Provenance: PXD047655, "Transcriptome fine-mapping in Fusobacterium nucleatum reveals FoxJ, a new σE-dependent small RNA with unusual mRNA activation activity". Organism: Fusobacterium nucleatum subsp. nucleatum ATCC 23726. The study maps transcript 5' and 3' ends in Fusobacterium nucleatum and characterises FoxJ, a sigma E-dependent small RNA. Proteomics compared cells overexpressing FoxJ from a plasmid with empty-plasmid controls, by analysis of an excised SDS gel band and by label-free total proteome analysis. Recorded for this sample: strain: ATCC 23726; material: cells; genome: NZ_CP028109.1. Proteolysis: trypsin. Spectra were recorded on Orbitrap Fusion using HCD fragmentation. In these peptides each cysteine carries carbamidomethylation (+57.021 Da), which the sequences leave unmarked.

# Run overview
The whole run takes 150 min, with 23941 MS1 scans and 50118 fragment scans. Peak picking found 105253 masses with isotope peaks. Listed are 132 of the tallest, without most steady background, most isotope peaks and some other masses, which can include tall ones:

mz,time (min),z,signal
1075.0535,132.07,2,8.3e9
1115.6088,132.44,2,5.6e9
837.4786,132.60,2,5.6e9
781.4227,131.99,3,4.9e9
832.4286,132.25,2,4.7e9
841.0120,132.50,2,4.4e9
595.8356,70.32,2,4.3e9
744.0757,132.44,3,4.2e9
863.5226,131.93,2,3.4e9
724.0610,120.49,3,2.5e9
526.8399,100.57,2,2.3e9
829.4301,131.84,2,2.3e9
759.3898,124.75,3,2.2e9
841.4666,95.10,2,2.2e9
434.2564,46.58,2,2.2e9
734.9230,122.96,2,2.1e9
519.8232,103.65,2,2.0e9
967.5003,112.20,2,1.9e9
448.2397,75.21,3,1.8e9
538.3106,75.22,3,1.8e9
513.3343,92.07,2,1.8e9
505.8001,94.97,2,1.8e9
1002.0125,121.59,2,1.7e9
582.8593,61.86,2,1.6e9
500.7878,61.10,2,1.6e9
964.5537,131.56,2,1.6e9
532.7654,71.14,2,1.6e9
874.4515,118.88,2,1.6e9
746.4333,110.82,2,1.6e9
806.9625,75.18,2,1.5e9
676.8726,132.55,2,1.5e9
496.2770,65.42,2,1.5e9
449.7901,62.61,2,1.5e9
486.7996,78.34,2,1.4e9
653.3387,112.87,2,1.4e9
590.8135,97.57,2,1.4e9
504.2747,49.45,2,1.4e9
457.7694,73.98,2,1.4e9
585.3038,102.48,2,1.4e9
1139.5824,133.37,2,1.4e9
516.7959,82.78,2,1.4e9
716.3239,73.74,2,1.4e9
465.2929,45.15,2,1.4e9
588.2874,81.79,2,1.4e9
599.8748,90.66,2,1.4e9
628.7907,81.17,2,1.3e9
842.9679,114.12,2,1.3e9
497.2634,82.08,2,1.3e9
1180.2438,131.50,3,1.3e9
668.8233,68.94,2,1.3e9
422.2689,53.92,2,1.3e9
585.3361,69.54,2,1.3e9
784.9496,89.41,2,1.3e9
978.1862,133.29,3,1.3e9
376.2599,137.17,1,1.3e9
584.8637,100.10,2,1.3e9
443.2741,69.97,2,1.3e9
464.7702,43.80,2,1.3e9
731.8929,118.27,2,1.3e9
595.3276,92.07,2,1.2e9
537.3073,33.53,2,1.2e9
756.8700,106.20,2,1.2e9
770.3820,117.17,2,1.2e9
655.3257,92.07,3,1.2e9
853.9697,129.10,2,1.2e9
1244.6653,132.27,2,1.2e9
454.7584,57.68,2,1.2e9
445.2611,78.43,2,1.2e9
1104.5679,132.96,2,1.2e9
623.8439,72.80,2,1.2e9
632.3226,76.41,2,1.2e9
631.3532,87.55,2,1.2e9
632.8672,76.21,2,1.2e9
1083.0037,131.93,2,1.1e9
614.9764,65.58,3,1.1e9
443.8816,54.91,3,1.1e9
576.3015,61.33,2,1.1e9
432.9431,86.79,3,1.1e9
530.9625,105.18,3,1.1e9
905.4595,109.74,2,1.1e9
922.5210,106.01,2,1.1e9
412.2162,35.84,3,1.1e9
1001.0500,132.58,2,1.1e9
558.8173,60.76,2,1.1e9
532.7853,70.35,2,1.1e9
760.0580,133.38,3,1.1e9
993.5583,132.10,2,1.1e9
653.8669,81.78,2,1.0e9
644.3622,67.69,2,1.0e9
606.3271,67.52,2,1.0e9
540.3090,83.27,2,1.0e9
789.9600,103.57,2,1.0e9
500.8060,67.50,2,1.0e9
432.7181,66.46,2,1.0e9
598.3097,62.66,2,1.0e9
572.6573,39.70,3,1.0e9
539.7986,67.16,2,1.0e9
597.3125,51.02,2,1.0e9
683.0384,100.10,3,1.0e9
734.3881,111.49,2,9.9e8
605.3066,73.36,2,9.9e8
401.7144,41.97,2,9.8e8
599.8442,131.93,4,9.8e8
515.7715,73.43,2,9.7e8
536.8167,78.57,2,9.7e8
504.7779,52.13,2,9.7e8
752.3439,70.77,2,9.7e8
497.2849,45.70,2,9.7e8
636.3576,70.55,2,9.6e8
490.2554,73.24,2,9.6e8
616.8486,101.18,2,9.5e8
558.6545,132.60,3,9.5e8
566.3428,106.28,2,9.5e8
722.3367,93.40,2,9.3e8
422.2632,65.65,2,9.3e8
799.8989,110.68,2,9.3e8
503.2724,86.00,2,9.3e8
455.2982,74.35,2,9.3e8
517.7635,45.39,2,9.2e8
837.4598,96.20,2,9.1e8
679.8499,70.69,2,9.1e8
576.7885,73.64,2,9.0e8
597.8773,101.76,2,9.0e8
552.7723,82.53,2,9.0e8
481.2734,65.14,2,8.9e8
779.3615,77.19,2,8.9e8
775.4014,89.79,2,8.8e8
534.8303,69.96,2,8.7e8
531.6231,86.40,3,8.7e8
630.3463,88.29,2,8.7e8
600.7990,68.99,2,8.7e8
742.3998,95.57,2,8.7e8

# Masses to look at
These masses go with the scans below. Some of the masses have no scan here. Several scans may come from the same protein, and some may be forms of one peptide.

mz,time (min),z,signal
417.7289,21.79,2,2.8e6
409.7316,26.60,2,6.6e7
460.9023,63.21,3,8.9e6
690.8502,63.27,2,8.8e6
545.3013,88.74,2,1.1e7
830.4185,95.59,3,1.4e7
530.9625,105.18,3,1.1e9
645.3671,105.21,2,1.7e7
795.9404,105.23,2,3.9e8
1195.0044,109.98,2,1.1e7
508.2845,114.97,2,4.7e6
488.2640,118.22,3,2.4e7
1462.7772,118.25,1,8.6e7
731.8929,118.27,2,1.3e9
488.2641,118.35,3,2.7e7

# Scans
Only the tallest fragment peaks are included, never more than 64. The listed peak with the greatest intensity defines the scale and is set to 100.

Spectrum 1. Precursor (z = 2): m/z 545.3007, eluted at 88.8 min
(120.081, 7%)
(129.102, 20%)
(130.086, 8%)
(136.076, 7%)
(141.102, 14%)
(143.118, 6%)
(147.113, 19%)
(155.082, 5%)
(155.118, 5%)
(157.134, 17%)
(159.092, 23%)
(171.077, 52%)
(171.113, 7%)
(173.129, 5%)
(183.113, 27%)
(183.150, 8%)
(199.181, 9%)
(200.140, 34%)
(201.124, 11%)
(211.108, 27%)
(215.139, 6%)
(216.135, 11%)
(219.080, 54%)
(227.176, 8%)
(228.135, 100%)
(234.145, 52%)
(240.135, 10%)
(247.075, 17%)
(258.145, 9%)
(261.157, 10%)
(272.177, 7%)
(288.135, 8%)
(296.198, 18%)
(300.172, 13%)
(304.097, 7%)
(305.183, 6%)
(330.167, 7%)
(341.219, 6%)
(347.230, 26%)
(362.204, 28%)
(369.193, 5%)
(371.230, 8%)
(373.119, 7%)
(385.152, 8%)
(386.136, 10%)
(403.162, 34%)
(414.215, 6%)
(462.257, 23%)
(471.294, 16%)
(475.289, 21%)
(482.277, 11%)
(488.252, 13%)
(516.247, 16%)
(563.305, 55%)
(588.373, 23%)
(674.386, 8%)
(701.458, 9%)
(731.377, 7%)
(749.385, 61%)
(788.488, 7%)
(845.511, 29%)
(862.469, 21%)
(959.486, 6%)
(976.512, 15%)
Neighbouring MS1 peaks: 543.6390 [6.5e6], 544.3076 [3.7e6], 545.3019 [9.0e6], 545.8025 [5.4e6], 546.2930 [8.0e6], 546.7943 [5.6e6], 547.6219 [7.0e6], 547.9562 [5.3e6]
Call: INIWTDISK (prob. 99%)
Protein: Putative zinc metalloprotease FN1322 (FN1322, P58819)
Marked peaks:
147.113 → y1
234.145 → y2
347.230 → y3
462.257 → y4
563.305 → y5
749.385 → y6
862.469 → y7
976.512 → y8
228.135 → b2
341.219 → b3
129.102 → y1-H2O
130.086 → y1-NH3
216.135 → y2-H2O
731.377 → y6-H2O
959.486 → y8-NH3
211.108 → b2-NH3
200.140 → a2
173.129 → int. IS-CO
183.113 → int. IS-H2O
201.124 → int. IS
272.177 → int. IW-CO
288.135 → int. WT
300.172 → int. IW
330.167 → int. TDI
385.152 → int. WTD-H2O
403.162 → int. WTD
414.215 → int. NIW
516.247 → int. IWTD
159.092 → imm W
Another precursor seems to contribute: DMGSILLGASK/2 at m/z 546.29, with b2 247.075, b3 304.097, y3 305.183, y4 362.204, y5 475.289, y6 588.373, y7 701.458, y8 788.488, y9 845.511

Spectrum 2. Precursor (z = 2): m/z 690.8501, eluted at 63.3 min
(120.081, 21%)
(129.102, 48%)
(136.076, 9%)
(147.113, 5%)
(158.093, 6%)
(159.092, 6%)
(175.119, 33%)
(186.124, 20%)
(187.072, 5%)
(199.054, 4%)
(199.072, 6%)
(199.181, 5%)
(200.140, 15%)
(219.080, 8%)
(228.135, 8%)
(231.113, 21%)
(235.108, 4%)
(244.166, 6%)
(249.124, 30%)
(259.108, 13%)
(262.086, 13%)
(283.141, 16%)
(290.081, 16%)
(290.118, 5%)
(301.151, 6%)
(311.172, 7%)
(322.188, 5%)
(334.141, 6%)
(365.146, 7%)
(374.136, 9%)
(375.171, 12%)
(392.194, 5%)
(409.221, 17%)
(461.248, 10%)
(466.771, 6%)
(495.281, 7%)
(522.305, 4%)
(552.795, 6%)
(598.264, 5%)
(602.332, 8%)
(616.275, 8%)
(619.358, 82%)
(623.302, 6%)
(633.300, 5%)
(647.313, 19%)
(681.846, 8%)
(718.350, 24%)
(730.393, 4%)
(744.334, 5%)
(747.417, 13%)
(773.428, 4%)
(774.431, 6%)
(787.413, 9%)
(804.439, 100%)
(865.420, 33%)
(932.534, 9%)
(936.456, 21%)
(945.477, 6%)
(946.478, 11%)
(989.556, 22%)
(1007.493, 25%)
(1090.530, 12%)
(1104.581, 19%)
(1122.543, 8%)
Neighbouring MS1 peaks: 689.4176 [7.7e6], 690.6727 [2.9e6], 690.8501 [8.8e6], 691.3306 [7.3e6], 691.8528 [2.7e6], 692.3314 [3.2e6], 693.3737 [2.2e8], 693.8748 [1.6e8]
Call: EFDGKGQPISFR (prob. 99%)
Protein: Glutamate dehydrogenase (gluD, D5RE87)
Marked peaks:
175.119 → y1
322.188 → y2
409.221 → y3
522.305 → y4
619.358 → y5
747.417 → y6
804.439 → y7
932.534 → y8
466.771 → y8^2
989.556 → y9
495.281 → y9^2
1104.581 → y10
552.795 → y10^2
158.093 → y1-NH3
392.194 → y3-NH3
602.332 → y5-NH3
730.393 → y6-NH3
787.413 → y7-NH3
259.108 → b2-H2O
374.136 → b3-H2O
616.275 → b6-H2O
744.334 → b7-H2O
249.124 → a2
681.846 → prec-H2O^2
186.124 → int. GK
235.108 → int. SF
283.141 → int. GQP
301.151 → int. DGK
120.081 → imm F

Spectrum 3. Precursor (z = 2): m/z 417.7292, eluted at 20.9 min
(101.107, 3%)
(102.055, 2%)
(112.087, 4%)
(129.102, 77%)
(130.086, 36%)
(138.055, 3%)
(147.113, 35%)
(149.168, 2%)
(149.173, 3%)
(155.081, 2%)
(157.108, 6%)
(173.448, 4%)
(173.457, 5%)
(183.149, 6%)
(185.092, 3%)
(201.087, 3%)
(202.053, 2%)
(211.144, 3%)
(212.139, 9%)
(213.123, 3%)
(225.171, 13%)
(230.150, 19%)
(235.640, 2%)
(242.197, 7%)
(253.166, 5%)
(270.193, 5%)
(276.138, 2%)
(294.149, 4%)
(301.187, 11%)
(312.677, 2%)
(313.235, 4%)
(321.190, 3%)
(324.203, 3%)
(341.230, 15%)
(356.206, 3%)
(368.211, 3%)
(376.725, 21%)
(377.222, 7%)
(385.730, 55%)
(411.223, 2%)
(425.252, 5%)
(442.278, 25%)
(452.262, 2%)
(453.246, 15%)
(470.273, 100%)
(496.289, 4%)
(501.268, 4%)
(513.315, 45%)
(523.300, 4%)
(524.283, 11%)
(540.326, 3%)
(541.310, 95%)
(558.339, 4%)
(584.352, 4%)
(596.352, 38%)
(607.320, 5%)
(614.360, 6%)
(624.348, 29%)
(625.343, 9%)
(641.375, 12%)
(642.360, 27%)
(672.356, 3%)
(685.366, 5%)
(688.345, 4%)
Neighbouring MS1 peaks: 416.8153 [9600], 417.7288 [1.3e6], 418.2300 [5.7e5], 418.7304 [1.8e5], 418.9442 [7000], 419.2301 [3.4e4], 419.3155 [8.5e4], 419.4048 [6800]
Call: RIAEAM(ox)K (prob. 99%)
Protein: Glutamate dehydrogenase (gluD, D5RE87)
Marked peaks:
147.113 → y1
294.149 → y2
270.193 → b2
341.230 → b3
470.273 → b4
235.640 → b4^2
541.310 → b5
688.345 → b6
129.102 → y1-H2O
130.086 → y1-NH3
230.150 → y2-CH4SO
276.138 → y2-H2O
301.187 → y3-CH4SO
501.268 → y5-CH4SO
253.166 → b2-NH3
324.203 → b3-NH3
452.262 → b4-H2O
453.246 → b4-NH3
523.300 → b5-H2O
524.283 → b5-NH3
624.348 → b6-CH4SO
242.197 → a2
313.235 → a3
442.278 → a4
513.315 → a5
385.730 → prec-CH4SO^2
201.087 → int. AE
101.107 → imm K
102.055 → imm E
112.087 → imm R-NH3

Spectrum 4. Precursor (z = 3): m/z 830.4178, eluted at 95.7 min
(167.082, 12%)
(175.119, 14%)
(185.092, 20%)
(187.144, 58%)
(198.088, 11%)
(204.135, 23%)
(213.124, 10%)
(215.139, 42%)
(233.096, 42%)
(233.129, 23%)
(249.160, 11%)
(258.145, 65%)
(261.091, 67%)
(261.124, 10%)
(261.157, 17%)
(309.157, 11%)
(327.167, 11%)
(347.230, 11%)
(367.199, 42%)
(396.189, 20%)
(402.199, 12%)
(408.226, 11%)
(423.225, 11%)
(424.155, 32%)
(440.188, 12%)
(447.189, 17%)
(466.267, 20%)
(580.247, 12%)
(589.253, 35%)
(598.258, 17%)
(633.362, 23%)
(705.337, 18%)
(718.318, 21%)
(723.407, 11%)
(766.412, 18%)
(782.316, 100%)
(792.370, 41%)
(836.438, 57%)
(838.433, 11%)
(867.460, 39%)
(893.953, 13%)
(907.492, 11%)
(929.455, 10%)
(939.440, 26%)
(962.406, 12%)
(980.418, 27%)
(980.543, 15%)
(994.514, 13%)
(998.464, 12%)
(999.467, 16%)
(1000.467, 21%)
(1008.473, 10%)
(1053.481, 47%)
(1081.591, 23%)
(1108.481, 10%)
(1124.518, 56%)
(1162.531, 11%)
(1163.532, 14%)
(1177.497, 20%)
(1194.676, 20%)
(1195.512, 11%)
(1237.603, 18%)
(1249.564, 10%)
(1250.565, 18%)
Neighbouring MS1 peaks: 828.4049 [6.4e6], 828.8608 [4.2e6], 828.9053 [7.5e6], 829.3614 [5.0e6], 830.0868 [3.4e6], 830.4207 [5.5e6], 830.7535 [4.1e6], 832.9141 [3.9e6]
Call: no reliable match
A peptide near this m/z would explain some peaks: M(ox)YRDAEPTQSVLTITSNVVYGK/3 at m/z 830.08, with y2 204.135, y3 367.199, y4 466.267, y7 766.412, b6 782.316, y8 867.460, b8 980.418, y9 980.543, y10 1081.591, y11 1194.676, b10 1195.512

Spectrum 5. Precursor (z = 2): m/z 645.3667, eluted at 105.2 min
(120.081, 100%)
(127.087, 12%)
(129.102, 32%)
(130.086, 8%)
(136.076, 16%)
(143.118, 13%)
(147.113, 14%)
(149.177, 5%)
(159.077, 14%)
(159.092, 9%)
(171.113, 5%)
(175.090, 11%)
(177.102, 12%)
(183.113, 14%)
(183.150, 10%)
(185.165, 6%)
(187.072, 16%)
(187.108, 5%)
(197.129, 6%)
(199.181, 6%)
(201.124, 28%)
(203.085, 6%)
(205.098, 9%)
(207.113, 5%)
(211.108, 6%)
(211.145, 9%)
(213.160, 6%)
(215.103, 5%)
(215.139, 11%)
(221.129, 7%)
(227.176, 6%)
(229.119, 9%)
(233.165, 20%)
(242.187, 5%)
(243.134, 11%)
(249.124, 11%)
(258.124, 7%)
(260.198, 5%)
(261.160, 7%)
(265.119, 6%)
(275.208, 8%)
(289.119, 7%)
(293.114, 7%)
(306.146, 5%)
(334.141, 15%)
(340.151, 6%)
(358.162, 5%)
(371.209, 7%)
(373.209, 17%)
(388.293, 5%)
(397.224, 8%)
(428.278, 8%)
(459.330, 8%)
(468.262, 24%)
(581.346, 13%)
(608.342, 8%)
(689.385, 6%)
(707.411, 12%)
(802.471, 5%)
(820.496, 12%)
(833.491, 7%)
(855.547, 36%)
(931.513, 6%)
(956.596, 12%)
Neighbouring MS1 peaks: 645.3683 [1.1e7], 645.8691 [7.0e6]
Call: DAFTPIWALKK (prob. 99%)
Protein: Glutamate dehydrogenase (gluD, D5RE87)
Marked peaks:
147.113 → y1
275.208 → y2
388.293 → y3
459.330 → y4
855.547 → y7
428.278 → y7^2
956.596 → y8
187.072 → b2
334.141 → b3
129.102 → y1-H2O
130.086 → y1-NH3
159.077 → a2
306.146 → a3
371.209 → int. IWA
397.224 → int. PIW
468.262 → int. PIWA
581.346 → int. PIWAL
120.081 → imm F
159.092 → imm W

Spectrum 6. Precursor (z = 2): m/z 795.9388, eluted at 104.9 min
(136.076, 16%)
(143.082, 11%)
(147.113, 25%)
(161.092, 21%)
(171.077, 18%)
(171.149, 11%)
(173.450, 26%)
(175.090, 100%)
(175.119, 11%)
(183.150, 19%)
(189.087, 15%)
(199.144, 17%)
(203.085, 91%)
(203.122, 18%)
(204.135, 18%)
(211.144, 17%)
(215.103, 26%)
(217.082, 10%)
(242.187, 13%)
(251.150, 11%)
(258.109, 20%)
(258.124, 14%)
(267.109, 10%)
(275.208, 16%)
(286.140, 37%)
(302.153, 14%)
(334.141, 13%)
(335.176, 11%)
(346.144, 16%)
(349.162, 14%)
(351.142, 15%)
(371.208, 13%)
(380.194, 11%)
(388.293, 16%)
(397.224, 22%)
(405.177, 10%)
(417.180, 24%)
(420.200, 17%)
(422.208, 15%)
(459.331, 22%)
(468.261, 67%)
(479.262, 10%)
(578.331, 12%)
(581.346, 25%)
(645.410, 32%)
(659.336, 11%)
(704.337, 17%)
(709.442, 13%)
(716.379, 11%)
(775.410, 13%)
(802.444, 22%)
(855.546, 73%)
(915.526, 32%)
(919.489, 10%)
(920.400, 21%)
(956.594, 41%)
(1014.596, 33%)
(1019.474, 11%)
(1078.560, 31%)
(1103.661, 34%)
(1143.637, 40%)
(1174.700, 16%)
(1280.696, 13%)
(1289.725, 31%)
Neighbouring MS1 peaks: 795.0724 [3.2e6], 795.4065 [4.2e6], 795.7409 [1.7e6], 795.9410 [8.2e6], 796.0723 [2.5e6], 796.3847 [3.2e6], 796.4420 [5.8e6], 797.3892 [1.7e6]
Against scan 5, the neutral mass is about 301.14 Da heavier. The two peak together, so the shorter may have broken off the longer in the ion source. Shared peaks include that scan's y1, y2, y3, y4, y7 and y8.
Call: AMVDAFTPIWALKK (prob. 99%)
Protein: Glutamate dehydrogenase (gluD, D5RE87)
Marked peaks:
147.113 → y1
275.208 → y2
388.293 → y3
459.331 → y4
645.410 → y5
855.546 → y7
956.594 → y8
1103.661 → y9
1174.700 → y10
1289.725 → y11
203.085 → b2
302.153 → b3
417.180 → b4
175.090 → a2
286.140 → int. VDA
334.141 → int. DAF
346.144 → int. MVD
371.208 → int. IWA
397.224 → int. PIW
468.261 → int. PIWA
581.346 → int. PIWAL
709.442 → int. PIWALK

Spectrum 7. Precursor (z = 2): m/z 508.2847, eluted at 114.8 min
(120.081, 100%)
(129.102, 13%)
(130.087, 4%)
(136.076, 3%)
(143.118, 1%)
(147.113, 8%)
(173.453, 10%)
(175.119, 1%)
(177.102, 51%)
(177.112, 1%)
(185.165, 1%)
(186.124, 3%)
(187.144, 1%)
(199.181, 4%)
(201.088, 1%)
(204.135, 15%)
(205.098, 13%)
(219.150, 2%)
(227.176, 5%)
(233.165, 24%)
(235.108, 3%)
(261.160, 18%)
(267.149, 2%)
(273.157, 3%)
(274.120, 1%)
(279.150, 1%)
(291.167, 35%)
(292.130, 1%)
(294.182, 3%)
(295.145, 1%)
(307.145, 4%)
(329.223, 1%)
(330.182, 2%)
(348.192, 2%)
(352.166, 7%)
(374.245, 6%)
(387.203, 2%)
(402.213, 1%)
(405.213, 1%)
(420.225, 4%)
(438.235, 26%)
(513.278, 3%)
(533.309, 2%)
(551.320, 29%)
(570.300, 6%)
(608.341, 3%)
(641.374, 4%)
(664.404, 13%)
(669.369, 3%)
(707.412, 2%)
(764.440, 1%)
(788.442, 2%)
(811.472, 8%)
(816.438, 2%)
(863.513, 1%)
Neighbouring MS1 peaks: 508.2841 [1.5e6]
Call: GFFILFSGK (prob. 99%)
Protein: a variant or close relative of Putative zinc metalloprotease FN1322 (FN1322, P58819)
Marked peaks:
147.113 → y1
204.135 → y2
291.167 → y3
438.235 → y4
551.320 → y5
664.404 → y6
811.472 → y7
205.098 → b2
352.166 → b3
129.102 → y1-H2O
130.087 → y1-NH3
186.124 → y2-H2O
273.157 → y3-H2O
420.225 → y4-H2O
533.309 → y5-H2O
177.102 → a2
199.181 → int. IL-CO
227.176 → int. IL
233.165 → int. FI-CO
235.108 → int. FS
261.160 → int. FI
267.149 → int. FF-CO
274.120 → int. FSG-H2O
292.130 → int. FSG
295.145 → int. FF
330.182 → int. LFS-H2O
348.192 → int. LFS
374.245 → int. FIL
405.213 → int. LFSG
120.081 → imm F

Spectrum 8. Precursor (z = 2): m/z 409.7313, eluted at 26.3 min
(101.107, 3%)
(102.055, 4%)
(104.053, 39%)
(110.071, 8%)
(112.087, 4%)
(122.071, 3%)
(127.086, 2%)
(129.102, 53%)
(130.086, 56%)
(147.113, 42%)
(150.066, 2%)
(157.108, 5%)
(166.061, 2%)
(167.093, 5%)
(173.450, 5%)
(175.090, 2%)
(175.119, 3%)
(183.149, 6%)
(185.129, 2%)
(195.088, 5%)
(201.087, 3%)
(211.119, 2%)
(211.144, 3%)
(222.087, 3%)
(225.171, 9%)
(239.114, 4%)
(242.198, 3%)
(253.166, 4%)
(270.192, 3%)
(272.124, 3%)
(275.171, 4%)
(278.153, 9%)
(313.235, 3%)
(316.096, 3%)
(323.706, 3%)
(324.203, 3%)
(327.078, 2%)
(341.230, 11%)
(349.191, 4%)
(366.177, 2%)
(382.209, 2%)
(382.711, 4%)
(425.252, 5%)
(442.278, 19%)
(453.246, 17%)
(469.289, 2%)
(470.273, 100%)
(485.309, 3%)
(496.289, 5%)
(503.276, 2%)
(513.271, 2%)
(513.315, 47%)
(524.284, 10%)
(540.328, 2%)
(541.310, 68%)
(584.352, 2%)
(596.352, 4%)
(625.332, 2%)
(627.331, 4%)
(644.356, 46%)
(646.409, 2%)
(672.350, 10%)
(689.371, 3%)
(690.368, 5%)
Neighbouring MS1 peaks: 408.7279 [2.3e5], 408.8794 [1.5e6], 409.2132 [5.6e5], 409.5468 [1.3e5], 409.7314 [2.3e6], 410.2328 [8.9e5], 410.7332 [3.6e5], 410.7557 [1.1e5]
Compared with scan 3, the neutral mass is about 16.00 Da lighter. Shared peaks include scan 3's b2, b3, b4, b5 and y1. Moved by the same mass: that scan's b6 to 672.350, y2 to 278.153.
Call: RIAEAMK (prob. 99%)
Protein: Glutamate dehydrogenase (gluD, D5RE87)
Marked peaks:
147.113 → y1
278.153 → y2
349.191 → y3
270.192 → b2
341.230 → b3
470.273 → b4
541.310 → b5
672.350 → b6
129.102 → y1-H2O
130.086 → y1-NH3
253.166 → b2-NH3
324.203 → b3-NH3
453.246 → b4-NH3
524.284 → b5-NH3
242.198 → a2
313.235 → a3
442.278 → a4
513.315 → a5
644.356 → a6
185.129 → int. IA
201.087 → int. AE
272.124 → int. AEA
101.107 → imm K
102.055 → imm E
104.053 → imm M
112.087 → imm R-NH3

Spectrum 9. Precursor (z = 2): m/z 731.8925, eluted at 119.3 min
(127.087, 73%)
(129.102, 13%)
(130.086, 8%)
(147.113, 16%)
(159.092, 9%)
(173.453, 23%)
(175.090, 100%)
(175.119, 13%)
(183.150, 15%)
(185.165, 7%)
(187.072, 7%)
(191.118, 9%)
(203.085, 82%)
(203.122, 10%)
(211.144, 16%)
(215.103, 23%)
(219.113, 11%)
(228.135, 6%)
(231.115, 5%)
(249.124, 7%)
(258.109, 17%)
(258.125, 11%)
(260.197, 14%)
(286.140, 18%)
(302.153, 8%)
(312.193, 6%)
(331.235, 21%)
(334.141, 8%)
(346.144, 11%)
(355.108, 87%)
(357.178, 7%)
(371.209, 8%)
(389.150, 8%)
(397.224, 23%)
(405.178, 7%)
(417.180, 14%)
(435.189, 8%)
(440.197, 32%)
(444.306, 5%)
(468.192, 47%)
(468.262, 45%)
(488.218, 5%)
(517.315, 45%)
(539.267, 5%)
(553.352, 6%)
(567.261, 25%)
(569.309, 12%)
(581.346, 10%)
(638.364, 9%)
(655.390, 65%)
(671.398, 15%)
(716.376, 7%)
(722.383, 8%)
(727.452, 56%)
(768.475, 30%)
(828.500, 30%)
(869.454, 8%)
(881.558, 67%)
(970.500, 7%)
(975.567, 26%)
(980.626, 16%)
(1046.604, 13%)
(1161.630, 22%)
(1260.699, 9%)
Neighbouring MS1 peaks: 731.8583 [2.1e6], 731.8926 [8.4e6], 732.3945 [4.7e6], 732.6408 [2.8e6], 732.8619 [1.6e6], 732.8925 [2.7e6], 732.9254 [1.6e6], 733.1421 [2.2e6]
Relative to scan 6, the neutral mass is about 128.09 Da lighter. Shared peaks include that scan's b2, b3, b4 and y1. Shifted by that mass: that scan's y3 to 260.197 (y2 here), y4 to 331.235 (y3 here), y5 to 517.315 (y4 here), y7 to 727.452 (y6 here), y8 to 828.500 (y7 here).
Call: AMVDAFTPIWALK (prob. 99%)
Protein: Glutamate dehydrogenase (gluD, D5RE87)
Marked peaks:
147.113 → y1
260.197 → y2
331.235 → y3
517.315 → y4
727.452 → y6
828.500 → y7
975.567 → y8
1046.604 → y9
1161.630 → y10
1260.699 → y11
203.085 → b2
302.153 → b3
417.180 → b4
488.218 → b5
129.102 → y1-H2O
130.086 → y1-NH3
175.090 → a2
286.140 → int. VDA
312.193 → int. TPI
334.141 → int. DAF
346.144 → int. MVD
371.209 → int. IWA
397.224 → int. PIW
435.189 → int. DAFT
468.262 → int. PIWA
581.346 → int. PIWAL
159.092 → imm W

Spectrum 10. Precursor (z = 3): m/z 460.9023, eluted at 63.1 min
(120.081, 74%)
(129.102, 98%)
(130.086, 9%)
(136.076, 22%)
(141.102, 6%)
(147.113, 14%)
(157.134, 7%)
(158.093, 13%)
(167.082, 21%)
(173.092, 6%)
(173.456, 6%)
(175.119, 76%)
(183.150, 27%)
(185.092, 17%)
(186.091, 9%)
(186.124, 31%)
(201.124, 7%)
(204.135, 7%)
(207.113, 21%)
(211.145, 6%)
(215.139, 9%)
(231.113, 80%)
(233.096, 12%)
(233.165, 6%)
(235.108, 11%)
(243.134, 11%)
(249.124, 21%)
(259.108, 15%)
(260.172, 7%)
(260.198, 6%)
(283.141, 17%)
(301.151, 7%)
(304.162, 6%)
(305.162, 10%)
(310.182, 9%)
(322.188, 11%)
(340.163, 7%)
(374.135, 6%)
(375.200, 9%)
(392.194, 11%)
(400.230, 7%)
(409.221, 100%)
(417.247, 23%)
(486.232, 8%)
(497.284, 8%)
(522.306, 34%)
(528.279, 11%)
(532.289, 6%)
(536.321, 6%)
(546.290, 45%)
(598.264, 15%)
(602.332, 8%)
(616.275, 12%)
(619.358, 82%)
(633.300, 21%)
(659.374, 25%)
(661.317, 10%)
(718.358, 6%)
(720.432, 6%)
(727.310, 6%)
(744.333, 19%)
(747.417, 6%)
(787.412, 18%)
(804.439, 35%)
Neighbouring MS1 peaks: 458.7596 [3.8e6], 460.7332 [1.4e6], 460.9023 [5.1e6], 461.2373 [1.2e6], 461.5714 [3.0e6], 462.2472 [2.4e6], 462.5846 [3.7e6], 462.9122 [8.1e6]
The same neutral mass as scan 2, in a different charge state and at about the same time. Recurring here: that scan's y1, y2, y3, y4, y5, y6 and y7.
Call: EFDGKGQPISFR (prob. 99%)
Protein: Glutamate dehydrogenase (gluD, D5RE87)
Marked peaks:
175.119 → y1
322.188 → y2
409.221 → y3
522.306 → y4
619.358 → y5
310.182 → y5^2
747.417 → y6
804.439 → y7
158.093 → y1-NH3
305.162 → y2-NH3
392.194 → y3-NH3
602.332 → y5-NH3
787.412 → y7-NH3
259.108 → b2-H2O
374.135 → b3-H2O
616.275 → b6-H2O
744.333 → b7-H2O
249.124 → a2
183.150 → int. PI-CO
186.124 → int. GK
201.124 → int. IS
207.113 → int. SF-CO
211.145 → int. PI
235.108 → int. SF
283.141 → int. GQP
301.151 → int. DGK
120.081 → imm F

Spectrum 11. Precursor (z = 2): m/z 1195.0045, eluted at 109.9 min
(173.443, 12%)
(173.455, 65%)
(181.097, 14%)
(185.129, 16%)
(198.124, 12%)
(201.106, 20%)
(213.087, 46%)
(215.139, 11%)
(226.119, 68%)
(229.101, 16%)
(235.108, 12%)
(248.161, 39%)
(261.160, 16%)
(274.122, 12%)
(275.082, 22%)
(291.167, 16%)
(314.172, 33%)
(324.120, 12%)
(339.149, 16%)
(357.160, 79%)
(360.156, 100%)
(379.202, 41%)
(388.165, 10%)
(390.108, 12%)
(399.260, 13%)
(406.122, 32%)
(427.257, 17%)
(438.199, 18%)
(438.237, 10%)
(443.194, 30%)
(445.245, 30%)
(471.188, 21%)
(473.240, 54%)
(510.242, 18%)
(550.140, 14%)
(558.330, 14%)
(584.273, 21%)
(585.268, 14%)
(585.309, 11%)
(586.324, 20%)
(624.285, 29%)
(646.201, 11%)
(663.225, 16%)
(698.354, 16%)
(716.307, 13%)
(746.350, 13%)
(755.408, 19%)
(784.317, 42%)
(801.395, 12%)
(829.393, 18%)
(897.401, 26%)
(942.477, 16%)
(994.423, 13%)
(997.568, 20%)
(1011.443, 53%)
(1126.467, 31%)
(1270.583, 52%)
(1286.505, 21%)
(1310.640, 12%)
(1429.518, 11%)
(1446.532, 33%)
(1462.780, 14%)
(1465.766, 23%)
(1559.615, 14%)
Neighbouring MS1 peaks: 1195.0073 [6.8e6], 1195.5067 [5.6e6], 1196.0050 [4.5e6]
Call: none found

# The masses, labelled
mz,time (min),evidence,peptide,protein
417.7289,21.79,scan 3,RIAEAM(ox)K,gluD
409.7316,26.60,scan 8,RIAEAMK,gluD
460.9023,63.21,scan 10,EFDGKGQPISFR,gluD
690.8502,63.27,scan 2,EFDGKGQPISFR,gluD
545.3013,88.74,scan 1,INIWTDISK,FN1322
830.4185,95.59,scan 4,unknown,-
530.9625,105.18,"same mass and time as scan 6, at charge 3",AMVDAFTPIWALKK,gluD
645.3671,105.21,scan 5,DAFTPIWALKK,gluD
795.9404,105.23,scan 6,AMVDAFTPIWALKK,gluD
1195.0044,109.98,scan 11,unknown,-
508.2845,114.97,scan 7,GFFILFSGK,a variant or close relative of FN1322
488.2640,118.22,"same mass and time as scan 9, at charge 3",AMVDAFTPIWALK,gluD
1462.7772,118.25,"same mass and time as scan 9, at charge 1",AMVDAFTPIWALK,gluD
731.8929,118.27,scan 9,AMVDAFTPIWALK,gluD
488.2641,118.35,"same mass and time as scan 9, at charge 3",AMVDAFTPIWALK,gluD

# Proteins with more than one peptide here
- Scans 1 and 7: 2 peptides of Putative zinc metalloprotease FN1322 (FN1322, P58819) or of its close relatives.
- Scans 2, 3, 5, 6, 8, 9 and 10: 5 peptides of Glutamate dehydrogenase (gluD, D5RE87). These scans cover residues 379-404 and 414-420 of its 425 residues.